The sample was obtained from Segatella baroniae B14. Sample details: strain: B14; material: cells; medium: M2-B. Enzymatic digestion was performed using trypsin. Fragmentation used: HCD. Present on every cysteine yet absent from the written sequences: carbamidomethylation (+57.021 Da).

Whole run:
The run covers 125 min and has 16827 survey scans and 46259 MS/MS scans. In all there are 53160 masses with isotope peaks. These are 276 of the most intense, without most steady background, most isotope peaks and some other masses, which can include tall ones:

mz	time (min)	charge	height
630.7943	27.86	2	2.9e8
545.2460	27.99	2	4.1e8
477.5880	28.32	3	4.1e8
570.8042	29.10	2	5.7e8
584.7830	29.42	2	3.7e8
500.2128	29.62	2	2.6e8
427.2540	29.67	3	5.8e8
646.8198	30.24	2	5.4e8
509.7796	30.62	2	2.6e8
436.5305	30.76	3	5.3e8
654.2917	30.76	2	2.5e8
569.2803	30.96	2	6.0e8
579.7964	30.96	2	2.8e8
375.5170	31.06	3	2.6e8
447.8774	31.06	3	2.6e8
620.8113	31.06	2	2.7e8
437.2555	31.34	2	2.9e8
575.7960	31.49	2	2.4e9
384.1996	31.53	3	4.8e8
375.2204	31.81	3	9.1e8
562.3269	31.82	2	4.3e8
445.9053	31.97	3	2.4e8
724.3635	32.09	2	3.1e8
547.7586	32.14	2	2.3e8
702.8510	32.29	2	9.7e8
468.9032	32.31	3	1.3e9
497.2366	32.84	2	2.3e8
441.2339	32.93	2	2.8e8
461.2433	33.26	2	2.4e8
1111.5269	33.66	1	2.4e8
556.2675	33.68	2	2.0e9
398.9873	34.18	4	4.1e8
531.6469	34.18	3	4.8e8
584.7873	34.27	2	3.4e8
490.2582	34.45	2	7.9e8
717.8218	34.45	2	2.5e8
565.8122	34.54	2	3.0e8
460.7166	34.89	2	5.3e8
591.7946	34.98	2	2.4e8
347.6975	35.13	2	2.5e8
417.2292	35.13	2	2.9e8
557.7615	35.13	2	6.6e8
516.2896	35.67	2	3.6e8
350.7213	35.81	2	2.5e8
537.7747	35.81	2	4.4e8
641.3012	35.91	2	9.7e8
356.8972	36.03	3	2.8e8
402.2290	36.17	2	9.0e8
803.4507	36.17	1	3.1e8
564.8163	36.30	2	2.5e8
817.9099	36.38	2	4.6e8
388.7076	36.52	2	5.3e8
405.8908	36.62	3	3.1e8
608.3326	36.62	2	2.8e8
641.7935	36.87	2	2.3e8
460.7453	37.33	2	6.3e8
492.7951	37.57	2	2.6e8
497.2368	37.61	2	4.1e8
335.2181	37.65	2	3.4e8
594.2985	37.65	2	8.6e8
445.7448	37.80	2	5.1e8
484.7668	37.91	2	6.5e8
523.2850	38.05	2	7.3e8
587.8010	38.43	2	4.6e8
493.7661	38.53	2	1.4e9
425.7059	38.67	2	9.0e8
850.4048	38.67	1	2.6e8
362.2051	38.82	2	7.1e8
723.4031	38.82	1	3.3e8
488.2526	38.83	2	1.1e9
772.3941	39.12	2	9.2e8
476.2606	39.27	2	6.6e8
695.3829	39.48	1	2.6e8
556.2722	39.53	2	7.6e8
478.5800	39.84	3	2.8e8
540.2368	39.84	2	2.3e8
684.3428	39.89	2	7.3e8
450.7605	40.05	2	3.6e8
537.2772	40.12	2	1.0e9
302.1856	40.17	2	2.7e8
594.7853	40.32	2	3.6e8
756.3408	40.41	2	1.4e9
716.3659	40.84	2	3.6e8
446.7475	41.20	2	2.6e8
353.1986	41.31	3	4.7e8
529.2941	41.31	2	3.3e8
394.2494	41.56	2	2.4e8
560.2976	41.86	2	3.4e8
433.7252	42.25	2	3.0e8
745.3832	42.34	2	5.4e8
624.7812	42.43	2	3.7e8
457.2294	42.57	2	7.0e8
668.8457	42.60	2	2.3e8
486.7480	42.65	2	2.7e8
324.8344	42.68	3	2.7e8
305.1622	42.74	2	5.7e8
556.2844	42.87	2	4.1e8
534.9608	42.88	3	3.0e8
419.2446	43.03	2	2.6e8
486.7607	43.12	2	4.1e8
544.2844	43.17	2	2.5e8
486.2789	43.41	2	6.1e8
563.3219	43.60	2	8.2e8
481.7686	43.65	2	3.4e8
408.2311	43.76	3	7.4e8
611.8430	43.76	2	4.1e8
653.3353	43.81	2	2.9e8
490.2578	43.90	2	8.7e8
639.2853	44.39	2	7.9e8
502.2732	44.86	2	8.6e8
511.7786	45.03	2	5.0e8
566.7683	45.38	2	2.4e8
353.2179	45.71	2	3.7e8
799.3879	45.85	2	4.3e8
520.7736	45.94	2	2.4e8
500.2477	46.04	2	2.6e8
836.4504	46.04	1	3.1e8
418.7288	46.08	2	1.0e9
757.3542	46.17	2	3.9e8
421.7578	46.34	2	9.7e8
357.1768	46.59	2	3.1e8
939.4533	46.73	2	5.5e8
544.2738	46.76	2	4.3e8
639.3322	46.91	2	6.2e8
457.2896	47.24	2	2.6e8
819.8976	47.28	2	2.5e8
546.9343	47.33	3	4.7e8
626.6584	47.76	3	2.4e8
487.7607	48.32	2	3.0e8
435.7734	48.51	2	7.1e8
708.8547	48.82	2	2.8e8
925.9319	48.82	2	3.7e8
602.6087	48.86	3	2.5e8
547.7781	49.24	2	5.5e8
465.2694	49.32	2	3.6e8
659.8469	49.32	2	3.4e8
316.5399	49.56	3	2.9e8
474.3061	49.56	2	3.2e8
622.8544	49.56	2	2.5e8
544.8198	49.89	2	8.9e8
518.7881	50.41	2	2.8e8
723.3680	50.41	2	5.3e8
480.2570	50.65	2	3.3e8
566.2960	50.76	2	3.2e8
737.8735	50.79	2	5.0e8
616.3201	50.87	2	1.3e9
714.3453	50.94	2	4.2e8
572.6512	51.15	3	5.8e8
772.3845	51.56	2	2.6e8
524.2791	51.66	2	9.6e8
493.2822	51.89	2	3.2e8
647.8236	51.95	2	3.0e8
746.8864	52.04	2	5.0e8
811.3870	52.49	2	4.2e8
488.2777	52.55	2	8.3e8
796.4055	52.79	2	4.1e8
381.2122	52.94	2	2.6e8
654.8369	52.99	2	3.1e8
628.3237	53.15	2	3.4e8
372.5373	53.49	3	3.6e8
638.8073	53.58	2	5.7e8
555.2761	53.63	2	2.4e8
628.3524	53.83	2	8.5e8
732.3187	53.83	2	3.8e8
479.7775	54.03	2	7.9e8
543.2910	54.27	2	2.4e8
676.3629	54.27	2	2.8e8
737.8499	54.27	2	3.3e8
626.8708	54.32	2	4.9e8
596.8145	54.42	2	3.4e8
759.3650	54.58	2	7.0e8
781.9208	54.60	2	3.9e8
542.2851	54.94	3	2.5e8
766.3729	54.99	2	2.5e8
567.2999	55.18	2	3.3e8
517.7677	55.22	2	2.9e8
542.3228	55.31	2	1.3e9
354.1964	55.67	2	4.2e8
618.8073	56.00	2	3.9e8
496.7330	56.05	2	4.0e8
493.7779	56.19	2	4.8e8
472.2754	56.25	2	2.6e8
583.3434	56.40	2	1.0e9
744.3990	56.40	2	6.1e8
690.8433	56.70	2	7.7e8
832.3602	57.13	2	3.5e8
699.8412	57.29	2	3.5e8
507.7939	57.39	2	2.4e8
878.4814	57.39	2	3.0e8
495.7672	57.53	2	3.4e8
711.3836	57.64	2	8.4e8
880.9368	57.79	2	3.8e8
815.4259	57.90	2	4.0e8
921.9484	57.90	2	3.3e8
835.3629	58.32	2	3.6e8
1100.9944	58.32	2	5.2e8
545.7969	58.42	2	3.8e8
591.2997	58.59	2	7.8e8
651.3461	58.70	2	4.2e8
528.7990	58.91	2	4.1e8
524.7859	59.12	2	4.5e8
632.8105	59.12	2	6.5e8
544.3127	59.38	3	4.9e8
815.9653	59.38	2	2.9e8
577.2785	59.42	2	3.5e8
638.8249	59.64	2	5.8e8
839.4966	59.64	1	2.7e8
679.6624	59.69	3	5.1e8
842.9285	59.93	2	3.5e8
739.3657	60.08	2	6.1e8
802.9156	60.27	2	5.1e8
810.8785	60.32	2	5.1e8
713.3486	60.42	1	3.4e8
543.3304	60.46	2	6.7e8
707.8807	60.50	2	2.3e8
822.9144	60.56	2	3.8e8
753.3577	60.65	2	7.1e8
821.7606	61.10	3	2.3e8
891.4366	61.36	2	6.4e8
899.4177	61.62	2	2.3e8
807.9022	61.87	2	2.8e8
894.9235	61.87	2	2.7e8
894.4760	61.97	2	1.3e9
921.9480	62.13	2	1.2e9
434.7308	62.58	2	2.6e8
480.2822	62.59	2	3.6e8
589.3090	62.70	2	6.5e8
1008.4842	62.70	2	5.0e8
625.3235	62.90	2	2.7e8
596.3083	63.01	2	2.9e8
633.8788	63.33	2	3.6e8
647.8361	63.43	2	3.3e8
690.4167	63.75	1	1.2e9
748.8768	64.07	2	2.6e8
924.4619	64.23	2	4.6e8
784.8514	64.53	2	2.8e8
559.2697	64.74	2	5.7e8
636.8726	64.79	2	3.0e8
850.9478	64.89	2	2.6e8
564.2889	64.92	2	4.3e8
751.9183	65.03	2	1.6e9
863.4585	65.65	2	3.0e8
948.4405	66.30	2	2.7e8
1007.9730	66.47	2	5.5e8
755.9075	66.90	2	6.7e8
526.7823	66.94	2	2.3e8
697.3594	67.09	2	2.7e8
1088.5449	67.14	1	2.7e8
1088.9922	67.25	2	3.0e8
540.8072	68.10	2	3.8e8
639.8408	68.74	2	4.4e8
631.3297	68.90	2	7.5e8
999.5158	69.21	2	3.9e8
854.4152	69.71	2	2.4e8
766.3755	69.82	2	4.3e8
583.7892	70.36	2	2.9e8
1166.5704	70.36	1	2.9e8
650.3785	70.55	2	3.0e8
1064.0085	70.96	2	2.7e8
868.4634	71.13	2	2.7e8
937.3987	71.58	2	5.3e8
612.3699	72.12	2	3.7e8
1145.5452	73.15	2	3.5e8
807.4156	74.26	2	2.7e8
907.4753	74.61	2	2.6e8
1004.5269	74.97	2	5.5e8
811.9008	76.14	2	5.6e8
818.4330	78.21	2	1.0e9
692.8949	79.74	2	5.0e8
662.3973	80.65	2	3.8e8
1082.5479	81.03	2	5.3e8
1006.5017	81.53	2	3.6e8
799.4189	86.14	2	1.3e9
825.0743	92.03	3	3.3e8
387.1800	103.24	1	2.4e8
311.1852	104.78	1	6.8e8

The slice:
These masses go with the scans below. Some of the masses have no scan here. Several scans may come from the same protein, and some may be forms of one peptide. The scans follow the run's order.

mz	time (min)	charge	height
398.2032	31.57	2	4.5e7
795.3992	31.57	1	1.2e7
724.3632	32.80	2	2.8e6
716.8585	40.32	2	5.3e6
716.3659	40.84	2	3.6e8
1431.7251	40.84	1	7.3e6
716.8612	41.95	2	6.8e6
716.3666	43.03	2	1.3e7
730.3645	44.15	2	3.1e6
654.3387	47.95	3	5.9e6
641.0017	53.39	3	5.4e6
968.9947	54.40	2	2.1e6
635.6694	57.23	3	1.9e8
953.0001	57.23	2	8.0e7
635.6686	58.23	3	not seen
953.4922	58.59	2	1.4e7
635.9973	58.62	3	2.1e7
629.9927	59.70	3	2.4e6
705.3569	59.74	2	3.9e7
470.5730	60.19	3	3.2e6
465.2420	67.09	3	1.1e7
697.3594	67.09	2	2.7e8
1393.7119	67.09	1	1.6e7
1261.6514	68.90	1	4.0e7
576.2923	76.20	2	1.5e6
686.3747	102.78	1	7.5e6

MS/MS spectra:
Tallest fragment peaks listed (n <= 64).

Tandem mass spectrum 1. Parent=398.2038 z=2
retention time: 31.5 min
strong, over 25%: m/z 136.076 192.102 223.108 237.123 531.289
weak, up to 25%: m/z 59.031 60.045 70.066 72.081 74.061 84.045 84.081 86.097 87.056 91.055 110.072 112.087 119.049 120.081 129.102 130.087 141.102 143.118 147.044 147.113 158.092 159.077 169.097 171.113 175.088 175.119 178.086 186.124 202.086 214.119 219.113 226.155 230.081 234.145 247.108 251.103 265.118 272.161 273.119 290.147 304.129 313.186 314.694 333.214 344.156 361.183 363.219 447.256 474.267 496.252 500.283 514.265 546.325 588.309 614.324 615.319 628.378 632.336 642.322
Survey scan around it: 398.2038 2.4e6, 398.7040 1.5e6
Annotated peaks: 175.119 y1; 290.147 y2; 361.183 y3; 474.267 y4; 531.289 y5; 632.336 y6; 265.118 b2; 158.092 y1-NH3; 273.119 y2-NH3; 344.156 y3-NH3; 514.265 y5-NH3; 614.324 y6-H2O; 247.108 b2-H2O; 304.129 b3-H2O; 237.123 a2; 143.118 internal GL-CO; 159.077 internal TG; 171.113 internal GL; 272.161 internal TGL; 74.061 immonium T; 86.097 immonium L/I; 112.087 immonium R-NH3; 136.076 immonium Y
ID: YTGLADR - 99%
Protein: Putative tetratricopeptide repeat domain protein (PBR_1916, D8DZ11, Segatella baroniae)

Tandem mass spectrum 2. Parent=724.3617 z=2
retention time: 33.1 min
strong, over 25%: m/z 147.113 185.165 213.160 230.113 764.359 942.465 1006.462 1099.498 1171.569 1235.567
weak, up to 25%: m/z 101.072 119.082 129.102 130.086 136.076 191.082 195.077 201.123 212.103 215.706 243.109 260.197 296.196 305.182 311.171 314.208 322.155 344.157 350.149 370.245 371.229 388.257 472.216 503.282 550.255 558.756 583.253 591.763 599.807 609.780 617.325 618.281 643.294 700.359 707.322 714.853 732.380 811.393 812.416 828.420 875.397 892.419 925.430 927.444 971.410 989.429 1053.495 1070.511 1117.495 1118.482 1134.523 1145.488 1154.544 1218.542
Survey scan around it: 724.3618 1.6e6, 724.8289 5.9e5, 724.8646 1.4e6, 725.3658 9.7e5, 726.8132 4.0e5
Annotated peaks: 147.113 y1; 260.197 y2; 388.257 y3; 503.282 y4; 617.325 y5; 764.359 y6; 892.419 y7; 1006.462 y8; 1134.523 y9; 1235.567 y10; 213.160 b2; 314.208 b3; 129.102 y1-H2O; 130.086 y1-NH3; 370.245 y3-H2O; 371.229 y3-NH3; 700.359 y6-CH4SO; 828.420 y7-CH4SO; 875.397 y7-NH3; 942.465 y8-CH4SO; 989.429 y8-NH3; 1117.495 y9-NH3; 558.756 y9-H2O^2; 1171.569 y10-CH4SO; 1218.542 y10-NH3; 609.780 y10-NH3^2; 296.196 b3-H2O; 185.165 a2; 201.123 internal VT; 212.103 internal TQ-H2O; 230.113 internal TQ; 243.109 internal QN; 344.157 internal TQN; 472.216 internal TQNQ; 101.072 immonium Q
ID: IVTQNQM[Oxidation]NDQLK - 99%
Protein: Putative tetratricopeptide repeat domain protein (PBR_1916, D8DZ11, Segatella baroniae)

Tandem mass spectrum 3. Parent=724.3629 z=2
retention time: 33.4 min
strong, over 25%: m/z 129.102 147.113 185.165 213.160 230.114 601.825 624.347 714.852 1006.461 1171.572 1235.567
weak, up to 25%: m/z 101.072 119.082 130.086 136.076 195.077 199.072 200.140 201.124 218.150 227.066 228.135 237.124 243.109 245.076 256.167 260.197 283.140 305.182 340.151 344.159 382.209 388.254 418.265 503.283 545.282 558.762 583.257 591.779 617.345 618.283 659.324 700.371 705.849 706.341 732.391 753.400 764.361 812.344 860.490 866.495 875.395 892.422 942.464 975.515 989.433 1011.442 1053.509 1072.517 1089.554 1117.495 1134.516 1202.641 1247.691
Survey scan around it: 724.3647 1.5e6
The same precursor as scan 2 and at about the same time. The peaks in common include scan 2's y2, y3, y4, y6, y7, y8, y9 and y10.
Annotated peaks: 147.113 y1; 260.197 y2; 388.254 y3; 503.283 y4; 764.361 y6; 892.422 y7; 1006.461 y8; 1134.516 y9; 1235.567 y10; 618.283 y10^2; 213.160 b2; 129.102 y1-H2O; 130.086 y1-NH3; 875.395 y7-NH3; 942.464 y8-CH4SO; 989.433 y8-NH3; 1117.495 y9-NH3; 558.762 y9-H2O^2; 1171.572 y10-CH4SO; 185.165 a2; 344.159 internal TQN; 101.072 immonium Q
ID: IVTQNQM[Oxidation]NDQLK - 99%
Protein: Putative tetratricopeptide repeat domain protein (PBR_1916, D8DZ11, Segatella baroniae)

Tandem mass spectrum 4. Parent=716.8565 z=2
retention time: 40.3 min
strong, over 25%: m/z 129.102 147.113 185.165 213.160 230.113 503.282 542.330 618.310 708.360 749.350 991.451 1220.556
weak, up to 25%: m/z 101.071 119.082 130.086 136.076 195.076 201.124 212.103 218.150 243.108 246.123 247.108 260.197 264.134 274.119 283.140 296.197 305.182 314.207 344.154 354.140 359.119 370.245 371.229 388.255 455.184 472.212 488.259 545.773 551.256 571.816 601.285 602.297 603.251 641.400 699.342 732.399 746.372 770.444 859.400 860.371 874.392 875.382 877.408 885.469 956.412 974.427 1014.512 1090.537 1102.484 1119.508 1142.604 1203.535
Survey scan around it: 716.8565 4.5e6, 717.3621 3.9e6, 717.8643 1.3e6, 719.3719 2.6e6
Relative to scan 2, this peptide measures about 15.01 Da lighter. The peaks in common include scan 2's b2, b3, y1, y2, y3 and y4. Moved by the same mass: scan 2's y6 to 749.350, y7 to 877.408, y8 to 991.451, y9 to 1119.508, y10 to 1220.556.
Annotated peaks: 147.113 y1; 260.197 y2; 388.255 y3; 503.282 y4; 618.310 y5; 749.350 y6; 877.408 y7; 991.451 y8; 1119.508 y9; 1220.556 y10; 213.160 b2; 314.207 b3; 129.102 y1-H2O; 130.086 y1-NH3; 370.245 y3-H2O; 371.229 y3-NH3; 601.285 y5-NH3; 859.400 y7-H2O; 974.427 y8-NH3; 1102.484 y9-NH3; 551.256 y9-H2O^2; 1203.535 y10-NH3; 296.197 b3-H2O; 185.165 a2; 201.124 internal VT; 212.103 internal TQ-H2O; 230.113 internal TQ; 243.108 internal QN; 344.154 internal TQN; 359.119 internal N[Deamidated]DQ; 472.212 internal TQNQ; 101.071 immonium Q
ID: IVTQNQMN[Deamidated]DQLK - 99%
Protein: Putative tetratricopeptide repeat domain protein (PBR_1916, D8DZ11, Segatella baroniae)

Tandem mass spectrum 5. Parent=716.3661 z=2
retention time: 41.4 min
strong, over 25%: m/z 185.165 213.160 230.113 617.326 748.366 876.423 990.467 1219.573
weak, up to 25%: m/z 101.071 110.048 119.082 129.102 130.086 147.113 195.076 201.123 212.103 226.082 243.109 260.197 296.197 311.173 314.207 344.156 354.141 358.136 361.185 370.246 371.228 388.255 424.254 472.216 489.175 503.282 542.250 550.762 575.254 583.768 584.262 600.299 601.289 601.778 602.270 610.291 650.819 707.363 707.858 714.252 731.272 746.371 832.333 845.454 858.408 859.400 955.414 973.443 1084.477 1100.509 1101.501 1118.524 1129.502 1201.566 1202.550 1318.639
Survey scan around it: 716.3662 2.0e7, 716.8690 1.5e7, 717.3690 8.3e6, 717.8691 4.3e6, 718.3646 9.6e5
Relative to scan 4, the neutral mass is about 0.98 Da lighter. The peaks in common include scan 4's b2, b3, y1, y2, y3 and y4. Moved by the same mass: that scan's y5 to 617.326, y6 to 748.366, y7 to 876.423, y8 to 990.467, y9 to 1118.524.
Annotated peaks: 147.113 y1; 260.197 y2; 388.255 y3; 503.282 y4; 617.326 y5; 748.366 y6; 876.423 y7; 990.467 y8; 1118.524 y9; 1219.573 y10; 610.291 y10^2; 1318.639 y11; 213.160 b2; 314.207 b3; 129.102 y1-H2O; 130.086 y1-NH3; 370.246 y3-H2O; 371.228 y3-NH3; 600.299 y5-NH3; 858.408 y7-H2O; 859.400 y7-NH3; 973.443 y8-NH3; 1100.509 y9-H2O; 1101.501 y9-NH3; 550.762 y9-H2O^2; 1201.566 y10-H2O; 1202.550 y10-NH3; 601.289 y10-H2O^2; 601.778 y10-NH3^2; 650.819 y11-H2O^2; 296.197 b3-H2O; 424.254 b4-H2O; 185.165 a2; 707.363 p-H2O^2; 707.858 p-NH3^2; 201.123 internal VT; 212.103 internal TQ-H2O; 230.113 internal TQ; 243.109 internal QN; 344.156 internal TQN; 358.136 internal NDQ; 472.216 internal TQNQ; 489.175 internal QMND; 101.071 immonium Q
ID: IVTQNQMNDQLK - 99%
Protein: Putative tetratricopeptide repeat domain protein (PBR_1916, D8DZ11, Segatella baroniae)

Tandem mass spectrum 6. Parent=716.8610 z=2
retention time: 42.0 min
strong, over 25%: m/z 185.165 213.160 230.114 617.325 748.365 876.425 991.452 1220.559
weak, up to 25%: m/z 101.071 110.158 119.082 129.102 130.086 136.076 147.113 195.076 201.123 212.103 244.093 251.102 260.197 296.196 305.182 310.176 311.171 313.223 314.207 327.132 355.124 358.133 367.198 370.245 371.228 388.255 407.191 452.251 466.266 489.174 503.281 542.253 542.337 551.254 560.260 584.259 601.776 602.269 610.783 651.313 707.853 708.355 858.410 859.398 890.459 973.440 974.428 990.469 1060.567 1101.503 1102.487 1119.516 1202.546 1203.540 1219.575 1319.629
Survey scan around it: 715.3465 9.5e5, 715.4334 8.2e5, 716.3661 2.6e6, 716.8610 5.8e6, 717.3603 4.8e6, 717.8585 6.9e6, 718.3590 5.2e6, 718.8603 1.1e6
Same precursor as scan 4, but 2 min later. A modification may sit on another residue here, which would move the fragments between the two sites. The peaks in common include that scan's b3, y1, y2, y3, y4, y8, y9 and y10.
Annotated peaks: 147.113 y1; 260.197 y2; 388.255 y3; 503.281 y4; 617.325 y5; 748.365 y6; 876.425 y7; 991.452 y8; 1119.516 y9; 560.260 y9^2; 1220.559 y10; 610.783 y10^2; 1319.629 y11; 213.160 b2; 314.207 b3; 129.102 y1-H2O; 130.086 y1-NH3; 370.245 y3-H2O; 371.228 y3-NH3; 858.410 y7-H2O; 859.398 y7-NH3; 973.440 y8-H2O; 974.428 y8-NH3; 1101.503 y9-H2O; 1102.487 y9-NH3; 551.254 y9-H2O^2; 1202.546 y10-H2O; 1203.540 y10-NH3; 601.776 y10-H2O^2; 602.269 y10-NH3^2; 651.313 y11-H2O^2; 296.196 b3-H2O; 185.165 a2; 707.853 p-H2O^2; 201.123 internal VT; 212.103 internal TQ-H2O; 230.114 internal TQ; 244.093 internal QN[Deamidated]; 358.133 internal NDQ; 489.174 internal N[Deamidated]QMN; 101.071 immonium Q; 708.355 p-H2O^2 M+1
ID: IVTQN[Deamidated]QMNDQLK - 98%
Protein: Putative tetratricopeptide repeat domain protein (PBR_1916, D8DZ11, Segatella baroniae)

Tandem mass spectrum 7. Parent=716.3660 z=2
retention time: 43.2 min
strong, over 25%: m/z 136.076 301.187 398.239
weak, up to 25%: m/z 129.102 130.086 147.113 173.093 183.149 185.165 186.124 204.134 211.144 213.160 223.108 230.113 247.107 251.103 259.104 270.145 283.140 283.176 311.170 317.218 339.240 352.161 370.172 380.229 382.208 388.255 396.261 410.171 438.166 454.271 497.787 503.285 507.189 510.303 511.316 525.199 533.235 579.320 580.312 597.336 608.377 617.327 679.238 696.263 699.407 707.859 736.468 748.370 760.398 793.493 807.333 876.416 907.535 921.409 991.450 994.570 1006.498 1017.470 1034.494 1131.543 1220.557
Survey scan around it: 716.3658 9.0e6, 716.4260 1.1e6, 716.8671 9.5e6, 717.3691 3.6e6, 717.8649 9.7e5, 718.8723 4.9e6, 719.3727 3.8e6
Same precursor as scan 5, but 2 min later. The peaks in common include that scan's b2, y1, y3, y4, y5, y6 and y7.
Annotated peaks: 147.113 y1; 388.255 y3; 503.285 y4; 617.327 y5; 748.370 y6; 876.416 y7; 213.160 b2; 129.102 y1-H2O; 130.086 y1-NH3; 185.165 a2; 707.859 p-NH3^2
ID: IVTQNQMNDQLK - 90%
Protein: Putative tetratricopeptide repeat domain protein (PBR_1916, D8DZ11, Segatella baroniae)

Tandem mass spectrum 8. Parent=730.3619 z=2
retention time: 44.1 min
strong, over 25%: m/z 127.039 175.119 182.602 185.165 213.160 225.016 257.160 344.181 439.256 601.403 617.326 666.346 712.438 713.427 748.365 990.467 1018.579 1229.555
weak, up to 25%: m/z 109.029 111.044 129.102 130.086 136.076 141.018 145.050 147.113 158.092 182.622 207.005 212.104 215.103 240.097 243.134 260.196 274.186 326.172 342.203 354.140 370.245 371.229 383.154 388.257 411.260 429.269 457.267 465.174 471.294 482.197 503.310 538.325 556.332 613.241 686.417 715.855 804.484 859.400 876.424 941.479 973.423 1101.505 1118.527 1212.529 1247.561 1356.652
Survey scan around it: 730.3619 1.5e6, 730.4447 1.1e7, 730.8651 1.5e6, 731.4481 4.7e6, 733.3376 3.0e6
Compared with scan 5, this peptide measures about 27.99 Da heavier. Shared peaks include that scan's y1, y2, y3, y5, y6, y7, y8 and y9. Shifted by that mass: that scan's b3 to 342.203, y10 to 1247.561.
Annotated peaks: 147.113 y1; 260.196 y2; 388.257 y3; 617.326 y5; 748.365 y6; 876.424 y7; 990.467 y8; 1118.527 y9; 1247.561 y10; 213.160 b2; 342.203 b3; 129.102 y1-H2O; 130.086 y1-NH3; 370.245 y3-H2O; 371.229 y3-NH3; 859.400 y7-NH3; 1101.505 y9-NH3; 1229.555 y10-H2O; 185.165 a2
ID: IVT[Formyl]QNQMNDQLK - 90%
Protein: Putative tetratricopeptide repeat domain protein (PBR_1916, D8DZ11, Segatella baroniae)

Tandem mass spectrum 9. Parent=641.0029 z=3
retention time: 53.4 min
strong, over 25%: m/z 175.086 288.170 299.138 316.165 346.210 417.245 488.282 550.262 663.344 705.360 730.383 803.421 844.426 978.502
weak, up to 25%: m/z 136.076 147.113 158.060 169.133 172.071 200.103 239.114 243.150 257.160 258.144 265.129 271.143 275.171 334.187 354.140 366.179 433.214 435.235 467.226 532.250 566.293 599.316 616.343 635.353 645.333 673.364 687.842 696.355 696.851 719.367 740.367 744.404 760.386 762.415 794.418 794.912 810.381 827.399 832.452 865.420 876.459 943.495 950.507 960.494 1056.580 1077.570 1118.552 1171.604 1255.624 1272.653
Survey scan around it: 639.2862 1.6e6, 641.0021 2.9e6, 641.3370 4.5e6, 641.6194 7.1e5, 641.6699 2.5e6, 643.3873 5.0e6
Annotated peaks: 147.113 y1; 275.171 y2; 346.210 y3; 417.245 y4; 488.282 y5; 616.343 y6; 673.364 y7; 730.383 y8; 844.426 y9; 943.495 y10; 1056.580 y11; 1171.604 y12; 1272.653 y13; 705.360 y14^2; 803.421 y16^2; 316.165 b2; 865.420 b7; 433.214 b7^2; 978.502 b8; 1077.570 b9; 257.160 y2-H2O; 258.144 y2-NH3; 599.316 y6-NH3; 827.399 y9-NH3; 1255.624 y13-NH3; 696.355 y14-H2O^2; 696.851 y14-NH3^2; 794.418 y16-H2O^2; 794.912 y16-NH3^2; 960.494 b8-H2O; 288.170 a2; 950.507 a8; 172.071 internal NG; 200.103 internal QA; 239.114 internal HT; 334.187 internal PVH; 354.140 internal HTD; 435.235 internal PVHT; 467.226 internal HTDL; 550.262 internal PVHTD; 663.344 internal PVHTDL
ID: LW[Oxidation]PVHTDLVNGGQAAAQK - 75%
Protein: Putative tetratricopeptide repeat domain protein (PBR_1916, D8DZ11, Segatella baroniae), if the peptide is right

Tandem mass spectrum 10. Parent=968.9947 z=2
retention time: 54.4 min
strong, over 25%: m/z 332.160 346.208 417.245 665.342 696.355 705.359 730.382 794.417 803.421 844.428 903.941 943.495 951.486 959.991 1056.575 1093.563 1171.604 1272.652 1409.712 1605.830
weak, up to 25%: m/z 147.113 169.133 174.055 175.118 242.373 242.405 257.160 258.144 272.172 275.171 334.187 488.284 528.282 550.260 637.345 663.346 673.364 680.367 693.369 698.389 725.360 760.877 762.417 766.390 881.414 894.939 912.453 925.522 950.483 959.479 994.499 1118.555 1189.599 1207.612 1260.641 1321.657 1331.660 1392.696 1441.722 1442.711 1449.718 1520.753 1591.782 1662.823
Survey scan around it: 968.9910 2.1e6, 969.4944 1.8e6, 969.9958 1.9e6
Annotated peaks: 147.113 y1; 275.171 y2; 346.208 y3; 417.245 y4; 488.284 y5; 673.364 y7; 730.382 y8; 844.428 y9; 943.495 y10; 1056.575 y11; 1171.604 y12; 1272.652 y13; 1409.712 y14; 705.359 y14^2; 1605.830 y16; 803.421 y16^2; 912.453 y17^2; 332.160 b2; 528.282 b4; 665.342 b5; 766.390 b6; 881.414 b7; 994.499 b8; 1093.563 b9; 1207.612 b10; 1321.657 b12; 1449.718 b13; 725.360 b13^2; 1520.753 b14; 760.877 b14^2; 1591.782 b15; 1662.823 b16; 257.160 y2-H2O; 258.144 y2-NH3; 1392.696 y14-NH3; 696.355 y14-H2O^2; 794.417 y16-H2O^2; 903.941 y17-NH3^2; 1189.599 b10-H2O; 637.345 a5; 959.991 p-H2O^2; 334.187 internal PVH; 550.260 internal PVHTD; 663.346 internal PVHTDL
ID: LW[Dioxidation]PVHTDLVNGGQAAAQK - 90%
Protein: Putative tetratricopeptide repeat domain protein (PBR_1916, D8DZ11, Segatella baroniae)

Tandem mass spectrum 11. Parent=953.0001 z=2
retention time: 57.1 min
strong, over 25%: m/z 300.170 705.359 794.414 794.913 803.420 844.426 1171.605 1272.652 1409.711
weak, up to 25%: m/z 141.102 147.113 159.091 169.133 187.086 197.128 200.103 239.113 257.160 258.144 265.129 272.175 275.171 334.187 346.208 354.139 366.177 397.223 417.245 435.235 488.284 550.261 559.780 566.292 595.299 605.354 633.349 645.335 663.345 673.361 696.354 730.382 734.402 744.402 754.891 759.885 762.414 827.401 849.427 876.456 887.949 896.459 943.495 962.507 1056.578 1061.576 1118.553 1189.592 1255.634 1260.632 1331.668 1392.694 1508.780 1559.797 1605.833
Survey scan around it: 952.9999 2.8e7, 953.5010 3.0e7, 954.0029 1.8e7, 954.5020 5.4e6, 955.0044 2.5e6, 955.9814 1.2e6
Relative to scan 10, this peptide measures about 31.99 Da lighter. Shared peaks include scan 10's y10, y11, y12, y13, y14, y14^2, y16 and y16^2. Moved by the same mass: scan 10's b2 to 300.170, b5 to 633.349, b6 to 734.402, b7 to 849.427, b8 to 962.507.
Annotated peaks: 147.113 y1; 275.171 y2; 346.208 y3; 417.245 y4; 488.284 y5; 673.361 y7; 730.382 y8; 844.426 y9; 943.495 y10; 1056.578 y11; 1171.605 y12; 1272.652 y13; 1409.711 y14; 705.359 y14^2; 1508.780 y15; 754.891 y15^2; 1605.833 y16; 803.420 y16^2; 896.459 y17^2; 300.170 b2; 397.223 b3; 633.349 b5; 734.402 b6; 849.427 b7; 962.507 b8; 1061.576 b9; 645.335 b12^2; 1559.797 b15; 257.160 y2-H2O; 258.144 y2-NH3; 827.401 y9-NH3; 1255.634 y13-NH3; 1392.694 y14-NH3; 696.354 y14-H2O^2; 794.414 y16-H2O^2; 794.913 y16-NH3^2; 887.949 y17-NH3^2; 272.175 a2; 605.354 a5; 169.133 internal PV-CO; 197.128 internal PV; 200.103 internal QA; 239.113 internal HT; 334.187 internal PVH; 354.139 internal HTD; 435.235 internal PVHT; 550.261 internal PVHTD; 663.345 internal PVHTDL; 159.091 immonium W
ID: LWPVHTDLVNGGQAAAQK - 99%
Protein: Putative tetratricopeptide repeat domain protein (PBR_1916, D8DZ11, Segatella baroniae)

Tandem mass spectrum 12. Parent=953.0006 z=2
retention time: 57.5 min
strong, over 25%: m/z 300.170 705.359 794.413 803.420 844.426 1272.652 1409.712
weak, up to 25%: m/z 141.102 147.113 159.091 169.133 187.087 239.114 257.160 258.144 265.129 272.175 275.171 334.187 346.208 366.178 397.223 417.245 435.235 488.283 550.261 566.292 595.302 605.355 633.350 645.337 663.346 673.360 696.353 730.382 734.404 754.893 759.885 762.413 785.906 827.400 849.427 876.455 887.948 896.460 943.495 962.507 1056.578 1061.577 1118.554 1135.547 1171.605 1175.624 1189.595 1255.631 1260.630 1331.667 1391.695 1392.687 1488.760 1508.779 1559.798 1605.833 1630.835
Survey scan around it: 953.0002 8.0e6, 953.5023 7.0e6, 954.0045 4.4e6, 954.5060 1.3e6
The same precursor as scan 11 and at about the same time. Shared peaks include scan 11's y13, y14, y14^2, y15, y15^2, y16, y16^2 and y17^2.
Annotated peaks: 147.113 y1; 275.171 y2; 346.208 y3; 417.245 y4; 488.283 y5; 673.360 y7; 730.382 y8; 844.426 y9; 943.495 y10; 1056.578 y11; 1171.605 y12; 1272.652 y13; 1409.712 y14; 705.359 y14^2; 1508.779 y15; 754.893 y15^2; 1605.833 y16; 803.420 y16^2; 896.460 y17^2; 300.170 b2; 397.223 b3; 633.350 b5; 734.404 b6; 849.427 b7; 962.507 b8; 1061.577 b9; 1175.624 b10; 645.337 b12^2; 1488.760 b14; 1559.798 b15; 1630.835 b16; 257.160 y2-H2O; 258.144 y2-NH3; 827.400 y9-NH3; 1255.631 y13-NH3; 1391.695 y14-H2O; 1392.687 y14-NH3; 696.353 y14-H2O^2; 794.413 y16-H2O^2; 887.948 y17-NH3^2; 272.175 a2; 605.355 a5; 239.114 internal HT; 334.187 internal PVH; 435.235 internal PVHT; 550.261 internal PVHTD; 663.346 internal PVHTDL; 159.091 immonium W
ID: LWPVHTDLVNGGQAAAQK - 99%
Protein: Putative tetratricopeptide repeat domain protein (PBR_1916, D8DZ11, Segatella baroniae)

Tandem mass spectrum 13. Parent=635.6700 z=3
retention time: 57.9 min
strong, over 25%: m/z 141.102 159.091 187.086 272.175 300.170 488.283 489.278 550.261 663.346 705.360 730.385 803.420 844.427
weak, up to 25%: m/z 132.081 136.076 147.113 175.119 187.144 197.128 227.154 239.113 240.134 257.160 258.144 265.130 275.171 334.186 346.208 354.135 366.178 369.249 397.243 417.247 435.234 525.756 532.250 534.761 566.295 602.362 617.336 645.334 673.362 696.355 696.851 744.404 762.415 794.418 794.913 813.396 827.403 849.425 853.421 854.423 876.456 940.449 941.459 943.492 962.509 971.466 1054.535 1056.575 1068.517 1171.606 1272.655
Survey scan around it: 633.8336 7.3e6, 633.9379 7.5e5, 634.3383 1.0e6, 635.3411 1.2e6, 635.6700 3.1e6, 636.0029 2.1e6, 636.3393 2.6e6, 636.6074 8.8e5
Same neutral mass as scan 12, at another charge and at about the same time. Shared peaks include scan 12's y8, y9, y10, y11, y12, y13, y14^2 and y16^2.
Annotated peaks: 147.113 y1; 275.171 y2; 346.208 y3; 417.247 y4; 488.283 y5; 673.362 y7; 730.385 y8; 844.427 y9; 943.492 y10; 1056.575 y11; 1171.606 y12; 1272.655 y13; 705.360 y14^2; 803.420 y16^2; 300.170 b2; 849.425 b7; 962.509 b8; 645.334 b12^2; 257.160 y2-H2O; 258.144 y2-NH3; 827.403 y9-NH3; 696.355 y14-H2O^2; 696.851 y14-NH3^2; 794.418 y16-H2O^2; 794.913 y16-NH3^2; 272.175 a2; 197.128 internal PV; 239.113 internal HT; 334.186 internal PVH; 435.234 internal PVHT; 550.261 internal PVHTD; 663.346 internal PVHTDL; 159.091 immonium W
ID: LWPVHTDLVNGGQAAAQK - 99%
Protein: Putative tetratricopeptide repeat domain protein (PBR_1916, D8DZ11, Segatella baroniae)

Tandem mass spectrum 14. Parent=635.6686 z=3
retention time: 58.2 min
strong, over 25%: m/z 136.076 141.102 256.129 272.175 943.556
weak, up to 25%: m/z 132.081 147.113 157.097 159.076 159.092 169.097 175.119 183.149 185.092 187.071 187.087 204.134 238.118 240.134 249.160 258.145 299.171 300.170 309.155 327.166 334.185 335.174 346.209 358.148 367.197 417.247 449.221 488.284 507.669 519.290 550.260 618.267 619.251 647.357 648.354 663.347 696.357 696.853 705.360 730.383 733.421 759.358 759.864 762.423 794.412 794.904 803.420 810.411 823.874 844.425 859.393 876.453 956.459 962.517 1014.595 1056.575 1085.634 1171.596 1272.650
Same neutral mass as scan 11, at another charge. The peaks in common include scan 11's y5, y8, y9, y11, y12, y13, y14^2 and y16^2.
Annotated peaks: 147.113 y1; 346.209 y3; 417.247 y4; 488.284 y5; 730.383 y8; 844.425 y9; 1056.575 y11; 1171.596 y12; 1272.650 y13; 705.360 y14^2; 803.420 y16^2; 300.170 b2; 962.517 b8; 258.145 y2-NH3; 696.357 y14-H2O^2; 696.853 y14-NH3^2; 794.412 y16-H2O^2; 794.904 y16-NH3^2; 272.175 a2; 334.185 internal PVH; 550.260 internal PVHTD; 663.347 internal PVHTDL; 159.092 immonium W
ID: LWPVHTDLVNGGQAAAQK - 99%
Protein: Putative tetratricopeptide repeat domain protein (PBR_1916, D8DZ11, Segatella baroniae)

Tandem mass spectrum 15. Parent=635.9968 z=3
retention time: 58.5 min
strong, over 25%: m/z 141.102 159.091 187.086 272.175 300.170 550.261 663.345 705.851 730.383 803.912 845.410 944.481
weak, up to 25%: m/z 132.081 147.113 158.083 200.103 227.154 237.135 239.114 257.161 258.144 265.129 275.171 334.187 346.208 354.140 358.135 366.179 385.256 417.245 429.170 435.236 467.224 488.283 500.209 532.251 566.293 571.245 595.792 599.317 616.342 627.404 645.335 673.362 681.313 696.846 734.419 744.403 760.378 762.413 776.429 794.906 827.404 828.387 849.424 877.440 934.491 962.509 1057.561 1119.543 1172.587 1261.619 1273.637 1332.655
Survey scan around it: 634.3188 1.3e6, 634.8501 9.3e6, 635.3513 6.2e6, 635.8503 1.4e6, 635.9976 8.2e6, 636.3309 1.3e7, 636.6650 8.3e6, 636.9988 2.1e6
Compared with scan 13, this peptide measures about 0.98 Da heavier. Shared peaks include that scan's b8, y1, y2, y3, y4, y5, y7 and y8. Moved by the same mass: scan 13's y9 to 845.410, y10 to 944.481, y11 to 1057.561, y12 to 1172.587, y13 to 1273.637.
Annotated peaks: 147.113 y1; 275.171 y2; 346.208 y3; 417.245 y4; 488.283 y5; 616.342 y6; 673.362 y7; 730.383 y8; 845.410 y9; 944.481 y10; 1057.561 y11; 1172.587 y12; 1273.637 y13; 705.851 y14^2; 803.912 y16^2; 300.170 b2; 849.424 b7; 962.509 b8; 257.161 y2-H2O; 258.144 y2-NH3; 599.317 y6-NH3; 828.387 y9-NH3; 696.846 y14-H2O^2; 794.906 y16-H2O^2; 272.175 a2; 200.103 internal QA; 237.135 internal VH; 239.114 internal HT; 334.187 internal PVH; 354.140 internal HTD; 358.135 internal N[Deamidated]GGQ; 435.236 internal PVHT; 467.224 internal HTDL; 550.261 internal PVHTD; 663.345 internal PVHTDL; 159.091 immonium W
ID: LWPVHTDLVN[Deamidated]GGQAAAQK - 99%
Protein: Putative tetratricopeptide repeat domain protein (PBR_1916, D8DZ11, Segatella baroniae)

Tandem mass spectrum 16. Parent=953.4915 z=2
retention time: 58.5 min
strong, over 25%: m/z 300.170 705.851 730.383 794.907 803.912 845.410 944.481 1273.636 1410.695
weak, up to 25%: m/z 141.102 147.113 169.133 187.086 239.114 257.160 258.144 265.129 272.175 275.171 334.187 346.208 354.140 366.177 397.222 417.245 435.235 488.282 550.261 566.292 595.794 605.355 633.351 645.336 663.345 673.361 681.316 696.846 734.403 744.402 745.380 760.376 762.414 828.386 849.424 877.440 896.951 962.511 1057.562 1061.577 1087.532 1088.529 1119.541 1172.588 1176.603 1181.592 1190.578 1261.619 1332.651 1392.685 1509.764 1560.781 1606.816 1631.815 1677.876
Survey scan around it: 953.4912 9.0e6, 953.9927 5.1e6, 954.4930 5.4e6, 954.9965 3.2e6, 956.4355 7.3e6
The same neutral mass as scan 15, at another charge and at about the same time. The peaks in common include that scan's y8, y9, y10, y11, y12, y13, y14^2 and y16^2.
Annotated peaks: 147.113 y1; 275.171 y2; 346.208 y3; 417.245 y4; 488.282 y5; 673.361 y7; 730.383 y8; 845.410 y9; 944.481 y10; 1057.562 y11; 1172.588 y12; 1273.636 y13; 1410.695 y14; 705.851 y14^2; 1509.764 y15; 1606.816 y16; 803.912 y16^2; 896.951 y17^2; 300.170 b2; 397.222 b3; 633.351 b5; 734.403 b6; 849.424 b7; 962.511 b8; 1061.577 b9; 1176.603 b10; 745.380 b14^2; 1560.781 b15; 1631.815 b16; 257.160 y2-H2O; 258.144 y2-NH3; 828.386 y9-NH3; 1392.685 y14-H2O; 696.846 y14-H2O^2; 794.907 y16-H2O^2; 272.175 a2; 605.355 a5; 239.114 internal HT; 334.187 internal PVH; 354.140 internal HTD; 435.235 internal PVHT; 550.261 internal PVHTD; 663.345 internal PVHTDL
ID: LWPVHTDLVN[Deamidated]GGQAAAQK - 99%
Protein: Putative tetratricopeptide repeat domain protein (PBR_1916, D8DZ11, Segatella baroniae)

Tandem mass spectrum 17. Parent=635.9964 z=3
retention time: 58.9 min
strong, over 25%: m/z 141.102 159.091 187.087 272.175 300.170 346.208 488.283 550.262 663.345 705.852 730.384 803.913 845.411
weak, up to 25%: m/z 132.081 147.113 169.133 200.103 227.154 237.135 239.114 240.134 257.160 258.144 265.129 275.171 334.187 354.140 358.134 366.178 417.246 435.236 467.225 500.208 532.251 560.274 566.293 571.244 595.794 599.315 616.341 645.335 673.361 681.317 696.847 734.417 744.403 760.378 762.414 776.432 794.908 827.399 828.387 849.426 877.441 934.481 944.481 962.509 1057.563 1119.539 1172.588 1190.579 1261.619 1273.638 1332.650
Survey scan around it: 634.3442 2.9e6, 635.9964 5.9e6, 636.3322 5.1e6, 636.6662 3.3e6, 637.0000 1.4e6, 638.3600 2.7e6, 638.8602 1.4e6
The same neutral mass as scan 16, at another charge and at about the same time. Shared peaks include scan 16's y8, y9, y10, y11, y12, y13, y14^2 and y16^2.
Annotated peaks: 147.113 y1; 275.171 y2; 346.208 y3; 417.246 y4; 488.283 y5; 616.341 y6; 673.361 y7; 730.384 y8; 845.411 y9; 944.481 y10; 1057.563 y11; 1172.588 y12; 1273.638 y13; 705.852 y14^2; 803.913 y16^2; 300.170 b2; 849.426 b7; 962.509 b8; 257.160 y2-H2O; 258.144 y2-NH3; 599.315 y6-NH3; 828.387 y9-NH3; 696.847 y14-H2O^2; 794.908 y16-H2O^2; 272.175 a2; 200.103 internal QA; 237.135 internal VH; 239.114 internal HT; 334.187 internal PVH; 354.140 internal HTD; 358.134 internal N[Deamidated]GGQ; 435.236 internal PVHT; 467.225 internal HTDL; 550.262 internal PVHTD; 663.345 internal PVHTDL; 159.091 immonium W
ID: LWPVHTDLVN[Deamidated]GGQAAAQK - 99%
Protein: Putative tetratricopeptide repeat domain protein (PBR_1916, D8DZ11, Segatella baroniae)

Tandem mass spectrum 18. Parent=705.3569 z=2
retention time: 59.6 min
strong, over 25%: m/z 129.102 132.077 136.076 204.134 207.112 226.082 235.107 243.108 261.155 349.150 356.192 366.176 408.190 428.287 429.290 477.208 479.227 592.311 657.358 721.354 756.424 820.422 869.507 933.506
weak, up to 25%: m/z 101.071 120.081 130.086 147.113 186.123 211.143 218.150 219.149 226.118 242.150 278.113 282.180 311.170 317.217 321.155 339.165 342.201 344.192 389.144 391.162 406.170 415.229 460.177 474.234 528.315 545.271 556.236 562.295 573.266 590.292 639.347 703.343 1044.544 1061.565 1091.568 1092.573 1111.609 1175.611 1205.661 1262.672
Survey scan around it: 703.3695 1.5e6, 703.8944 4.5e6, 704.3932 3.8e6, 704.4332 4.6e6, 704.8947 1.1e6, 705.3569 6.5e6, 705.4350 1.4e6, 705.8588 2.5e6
Annotated peaks: 147.113 y1; 261.155 y2; 408.190 y3; 479.227 y4; 592.311 y5; 721.354 y6; 820.422 y7; 933.506 y8; 1061.565 y9; 1175.611 y10; 235.107 b2; 349.150 b3; 477.208 b4; 590.292 b5; 129.102 y1-H2O; 130.086 y1-NH3; 344.192 y3-CH4SO; 391.162 y3-NH3; 415.229 y4-CH4SO; 528.315 y5-CH4SO; 657.358 y6-CH4SO; 703.343 y6-H2O; 756.424 y7-CH4SO; 869.507 y8-CH4SO; 1044.544 y9-NH3; 1111.609 y10-CH4SO; 460.177 b4-NH3; 573.266 b5-NH3; 207.112 a2; 321.155 a3; 562.295 a5; 242.150 internal QL; 243.108 internal NQ; 278.113 internal YN; 342.201 internal LVE; 356.192 internal NQL; 406.170 internal YNQ; 101.071 immonium Q; 136.076 immonium Y
ID: AYNQLVELAM[Oxidation]NK - 99%
Protein: Putative tetratricopeptide repeat domain protein (PBR_1916, D8DZ11, Segatella baroniae)

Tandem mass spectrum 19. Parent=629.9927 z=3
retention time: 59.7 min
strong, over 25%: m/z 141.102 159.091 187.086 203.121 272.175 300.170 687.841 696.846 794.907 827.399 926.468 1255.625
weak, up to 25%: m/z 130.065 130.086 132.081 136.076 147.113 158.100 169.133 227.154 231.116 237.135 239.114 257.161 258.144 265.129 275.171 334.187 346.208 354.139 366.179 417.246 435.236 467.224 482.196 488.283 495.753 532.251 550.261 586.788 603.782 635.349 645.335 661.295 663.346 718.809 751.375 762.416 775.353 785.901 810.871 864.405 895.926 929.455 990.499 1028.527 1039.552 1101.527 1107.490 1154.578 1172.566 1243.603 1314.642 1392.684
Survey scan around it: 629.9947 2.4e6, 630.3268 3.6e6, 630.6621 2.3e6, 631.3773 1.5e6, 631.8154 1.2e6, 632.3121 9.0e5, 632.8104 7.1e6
Compared with scan 14, this peptide measures about 17.03 Da lighter. Shared peaks include scan 14's b2, y1, y3, y4 and y5. Shifted by that mass, divided by the ion's charge: scan 14's y9 to 827.399, y11 to 1039.552, y12 to 1154.578, y13 to 1255.625, y14^2 to 696.846.
Annotated peaks: 147.113 y1; 275.171 y2; 346.208 y3; 417.246 y4; 488.283 y5; 827.399 y9; 926.468 y10; 1039.552 y11; 1154.578 y12; 1255.625 y13; 1392.684 y14; 696.846 y14^2; 794.907 y16^2; 300.170 b2; 645.335 b12^2; 130.086 y1-NH3; 257.161 y2-H2O; 258.144 y2-NH3; 687.841 y14-H2O^2; 785.901 y16-H2O^2; 272.175 a2; 237.135 internal VH; 239.114 internal HT; 334.187 internal PVH; 354.139 internal HTD; 435.236 internal PVHT; 467.224 internal HTDL; 550.261 internal PVHTD; 663.346 internal PVHTDL; 159.091 immonium W
ID: LWPVHTDLVNGGQ[Ammonia-loss]AAAQK - 55%; or LWPVHTDLVN[Ammonia-loss]GGQAAAQK - 15%
Localization is not certain.
Protein: Putative tetratricopeptide repeat domain protein (PBR_1916, D8DZ11, Segatella baroniae), if the peptide is right

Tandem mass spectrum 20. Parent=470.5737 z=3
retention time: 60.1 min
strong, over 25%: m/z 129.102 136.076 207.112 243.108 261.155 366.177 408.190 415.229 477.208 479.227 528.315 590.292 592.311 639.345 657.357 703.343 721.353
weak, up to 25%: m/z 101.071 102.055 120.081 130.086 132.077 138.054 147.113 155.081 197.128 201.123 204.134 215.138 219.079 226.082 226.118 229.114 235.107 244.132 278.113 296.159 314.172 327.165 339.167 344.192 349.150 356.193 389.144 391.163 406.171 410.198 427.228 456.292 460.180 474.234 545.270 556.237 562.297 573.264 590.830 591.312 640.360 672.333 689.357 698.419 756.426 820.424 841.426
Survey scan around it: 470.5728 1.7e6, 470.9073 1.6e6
The same neutral mass as scan 18, in a different charge state and at about the same time. Recurring here: that scan's b5, y1, y2, y3, y4, y5, y6 and y7.
Annotated peaks: 147.113 y1; 261.155 y2; 408.190 y3; 479.227 y4; 592.311 y5; 721.353 y6; 820.424 y7; 235.107 b2; 349.150 b3; 477.208 b4; 590.292 b5; 689.357 b6; 129.102 y1-H2O; 130.086 y1-NH3; 244.132 y2-NH3; 344.192 y3-CH4SO; 391.163 y3-NH3; 415.229 y4-CH4SO; 528.315 y5-CH4SO; 657.357 y6-CH4SO; 703.343 y6-H2O; 756.426 y7-CH4SO; 460.180 b4-NH3; 573.264 b5-NH3; 672.333 b6-NH3; 207.112 a2; 562.297 a5; 219.079 internal AM[Oxidation]; 243.108 internal NQ; 278.113 internal YN; 296.159 internal ELA-H2O; 314.172 internal ELA; 356.193 internal NQL; 406.171 internal YNQ; 101.071 immonium Q; 102.055 immonium E; 136.076 immonium Y
ID: AYNQLVELAM[Oxidation]NK - 99%
Protein: Putative tetratricopeptide repeat domain protein (PBR_1916, D8DZ11, Segatella baroniae)

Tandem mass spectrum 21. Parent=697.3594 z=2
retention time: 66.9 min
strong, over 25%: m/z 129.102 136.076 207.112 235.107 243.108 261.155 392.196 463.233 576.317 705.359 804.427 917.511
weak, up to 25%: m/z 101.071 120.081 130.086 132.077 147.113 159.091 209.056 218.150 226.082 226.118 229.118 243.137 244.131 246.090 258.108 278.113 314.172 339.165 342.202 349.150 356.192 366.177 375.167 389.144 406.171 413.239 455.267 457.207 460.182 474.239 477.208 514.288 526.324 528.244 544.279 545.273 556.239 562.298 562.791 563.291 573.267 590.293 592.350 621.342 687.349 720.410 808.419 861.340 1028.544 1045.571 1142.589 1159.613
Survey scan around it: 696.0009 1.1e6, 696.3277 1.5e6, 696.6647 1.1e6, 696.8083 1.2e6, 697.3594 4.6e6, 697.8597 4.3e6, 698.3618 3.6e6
Against scan 18, the neutral mass is about 15.99 Da lighter. The peaks in common include that scan's b2, b3, b4, b5, y1 and y2. Moved by the same mass: scan 18's y3 to 392.196, y4 to 463.233, y5 to 576.317, y6 to 705.359, y7 to 804.427.
Annotated peaks: 147.113 y1; 261.155 y2; 392.196 y3; 463.233 y4; 576.317 y5; 705.359 y6; 804.427 y7; 917.511 y8; 1045.571 y9; 1159.613 y10; 235.107 b2; 349.150 b3; 477.208 b4; 590.293 b5; 129.102 y1-H2O; 130.086 y1-NH3; 244.131 y2-NH3; 375.167 y3-NH3; 687.349 y6-H2O; 1028.544 y9-NH3; 514.288 y9-H2O^2; 1142.589 y10-NH3; 460.182 b4-NH3; 573.267 b5-NH3; 207.112 a2; 562.298 a5; 229.118 internal VE; 243.108 internal NQ; 246.090 internal MN; 278.113 internal YN; 314.172 internal ELA; 342.202 internal LVE; 356.192 internal NQL; 406.171 internal YNQ; 413.239 internal VELA; 101.071 immonium Q; 136.076 immonium Y
ID: AYNQLVELAMNK - 99%
Protein: Putative tetratricopeptide repeat domain protein (PBR_1916, D8DZ11, Segatella baroniae)

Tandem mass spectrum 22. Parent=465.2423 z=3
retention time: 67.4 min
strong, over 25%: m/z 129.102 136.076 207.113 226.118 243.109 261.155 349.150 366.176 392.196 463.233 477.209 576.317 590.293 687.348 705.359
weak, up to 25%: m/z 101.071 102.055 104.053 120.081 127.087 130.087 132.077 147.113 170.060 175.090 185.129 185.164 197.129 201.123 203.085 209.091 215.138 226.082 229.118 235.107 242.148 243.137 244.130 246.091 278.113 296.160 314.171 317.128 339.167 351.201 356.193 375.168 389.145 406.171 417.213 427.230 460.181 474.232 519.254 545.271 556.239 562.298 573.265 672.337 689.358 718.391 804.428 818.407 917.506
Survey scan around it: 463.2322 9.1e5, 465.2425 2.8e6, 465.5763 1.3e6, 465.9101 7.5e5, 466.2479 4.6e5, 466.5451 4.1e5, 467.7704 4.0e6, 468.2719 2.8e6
Same neutral mass as scan 21, in a different charge state and at about the same time. Recurring here: that scan's y1, y2, y3, y4, y5, y6, y7 and y8.
Annotated peaks: 147.113 y1; 261.155 y2; 392.196 y3; 463.233 y4; 576.317 y5; 705.359 y6; 804.428 y7; 917.506 y8; 235.107 b2; 349.150 b3; 477.209 b4; 590.293 b5; 689.358 b6; 818.407 b7; 129.102 y1-H2O; 130.087 y1-NH3; 244.130 y2-NH3; 375.168 y3-NH3; 687.348 y6-H2O; 460.181 b4-NH3; 573.265 b5-NH3; 672.337 b6-NH3; 207.113 a2; 562.298 a5; 175.090 internal AM-CO; 185.129 internal LA; 201.123 internal VE-CO; 203.085 internal AM; 229.118 internal VE; 242.148 internal QL; 243.109 internal NQ; 246.091 internal MN; 278.113 internal YN; 296.160 internal ELA-H2O; 314.171 internal ELA; 317.128 internal AMN; 356.193 internal NQL; 406.171 internal YNQ; 519.254 internal YNQL; 101.071 immonium Q; 102.055 immonium E; 104.053 immonium M; 136.076 immonium Y
ID: AYNQLVELAMNK - 99%
Protein: Putative tetratricopeptide repeat domain protein (PBR_1916, D8DZ11, Segatella baroniae)

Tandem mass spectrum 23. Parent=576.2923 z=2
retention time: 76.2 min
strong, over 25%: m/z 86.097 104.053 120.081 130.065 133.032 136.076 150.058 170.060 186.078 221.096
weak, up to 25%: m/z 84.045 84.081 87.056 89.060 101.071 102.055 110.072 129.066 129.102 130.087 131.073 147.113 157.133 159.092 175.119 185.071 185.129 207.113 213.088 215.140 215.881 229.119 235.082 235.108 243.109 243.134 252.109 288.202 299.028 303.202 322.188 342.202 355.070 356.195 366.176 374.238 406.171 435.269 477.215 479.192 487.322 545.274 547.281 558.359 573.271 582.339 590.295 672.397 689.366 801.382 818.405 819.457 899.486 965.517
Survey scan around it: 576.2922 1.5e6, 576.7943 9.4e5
Compared with scan 21, the neutral mass is about 242.13 Da lighter. The peaks in common include that scan's b2, b4 and b5. Moved by the same mass: that scan's y3 to 150.058 (y1 here), y4 to 221.096 (y2 here).
Annotated peaks: 150.058 y1; 221.096 y2; 235.108 b2; 477.215 b4; 590.295 b5; 689.366 b6; 818.405 b7; 573.271 b5-NH3; 801.382 b7-NH3; 207.113 a2; 342.202 internal LVE; 356.195 internal NQL; 406.171 internal YNQ; 84.045 immonium E-H2O; 86.097 immonium L/I; 87.056 immonium N; 101.071 immonium Q; 102.055 immonium E; 104.053 immonium M; 136.076 immonium Y
ID: AYNQLVELAM - 99%
Protein: Putative tetratricopeptide repeat domain protein (PBR_1916, D8DZ11, Segatella baroniae)

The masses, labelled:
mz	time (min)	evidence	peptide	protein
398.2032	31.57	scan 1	YTGLADR	Putative tetratricopeptide repeat domain protein (D8DZ11)
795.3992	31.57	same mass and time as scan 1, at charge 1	YTGLADR	Putative tetratricopeptide repeat domain protein (D8DZ11)
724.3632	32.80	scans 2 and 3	IVTQNQM[Oxidation]NDQLK	Putative tetratricopeptide repeat domain protein (D8DZ11)
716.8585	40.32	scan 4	IVTQNQMN[Deamidated]DQLK	Putative tetratricopeptide repeat domain protein (D8DZ11)
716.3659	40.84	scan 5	IVTQNQMNDQLK	Putative tetratricopeptide repeat domain protein (D8DZ11)
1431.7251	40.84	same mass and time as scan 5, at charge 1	IVTQNQMNDQLK	Putative tetratricopeptide repeat domain protein (D8DZ11)
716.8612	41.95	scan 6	IVTQN[Deamidated]QMNDQLK	Putative tetratricopeptide repeat domain protein (D8DZ11)
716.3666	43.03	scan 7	IVTQNQMNDQLK	Putative tetratricopeptide repeat domain protein (D8DZ11)
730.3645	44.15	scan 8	IVT[Formyl]QNQMNDQLK	Putative tetratricopeptide repeat domain protein (D8DZ11)
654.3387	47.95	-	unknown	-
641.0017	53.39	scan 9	LW[Oxidation]PVHTDLVNGGQAAAQK (uncertain)	Putative tetratricopeptide repeat domain protein (D8DZ11), if the peptide is right
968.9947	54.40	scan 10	LW[Dioxidation]PVHTDLVNGGQAAAQK	Putative tetratricopeptide repeat domain protein (D8DZ11)
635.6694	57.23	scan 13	LWPVHTDLVNGGQAAAQK	Putative tetratricopeptide repeat domain protein (D8DZ11)
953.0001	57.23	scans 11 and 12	LWPVHTDLVNGGQAAAQK	Putative tetratricopeptide repeat domain protein (D8DZ11)
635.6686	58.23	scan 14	LWPVHTDLVNGGQAAAQK	Putative tetratricopeptide repeat domain protein (D8DZ11)
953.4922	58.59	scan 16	LWPVHTDLVN[Deamidated]GGQAAAQK	Putative tetratricopeptide repeat domain protein (D8DZ11)
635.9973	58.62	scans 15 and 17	LWPVHTDLVN[Deamidated]GGQAAAQK	Putative tetratricopeptide repeat domain protein (D8DZ11)
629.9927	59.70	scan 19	LWPVHTDLVNGGQ[Ammonia-loss]AAAQK (uncertain)	Putative tetratricopeptide repeat domain protein (D8DZ11), if the peptide is right
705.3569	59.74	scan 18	AYNQLVELAM[Oxidation]NK	Putative tetratricopeptide repeat domain protein (D8DZ11)
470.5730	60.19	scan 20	AYNQLVELAM[Oxidation]NK	Putative tetratricopeptide repeat domain protein (D8DZ11)
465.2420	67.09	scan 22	AYNQLVELAMNK	Putative tetratricopeptide repeat domain protein (D8DZ11)
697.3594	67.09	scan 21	AYNQLVELAMNK	Putative tetratricopeptide repeat domain protein (D8DZ11)
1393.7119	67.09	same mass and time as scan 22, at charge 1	AYNQLVELAMNK	Putative tetratricopeptide repeat domain protein (D8DZ11)
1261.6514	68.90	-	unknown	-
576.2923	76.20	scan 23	AYNQLVELAM	Putative tetratricopeptide repeat domain protein (D8DZ11)
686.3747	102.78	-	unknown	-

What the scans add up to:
- Scans 1, 2, 3, 4, 5, 6, 7, 8, 10, 11, 12, 13, 14, 15, 16, 17, 18, 20, 21, 22 and 23: 5 peptides of Putative tetratricopeptide repeat domain protein (PBR_1916, D8DZ11, Segatella baroniae). These scans cover residues 53-64, 71-82 and 126-150 of its 403 residues. Scans 9 and 19 may belong here too.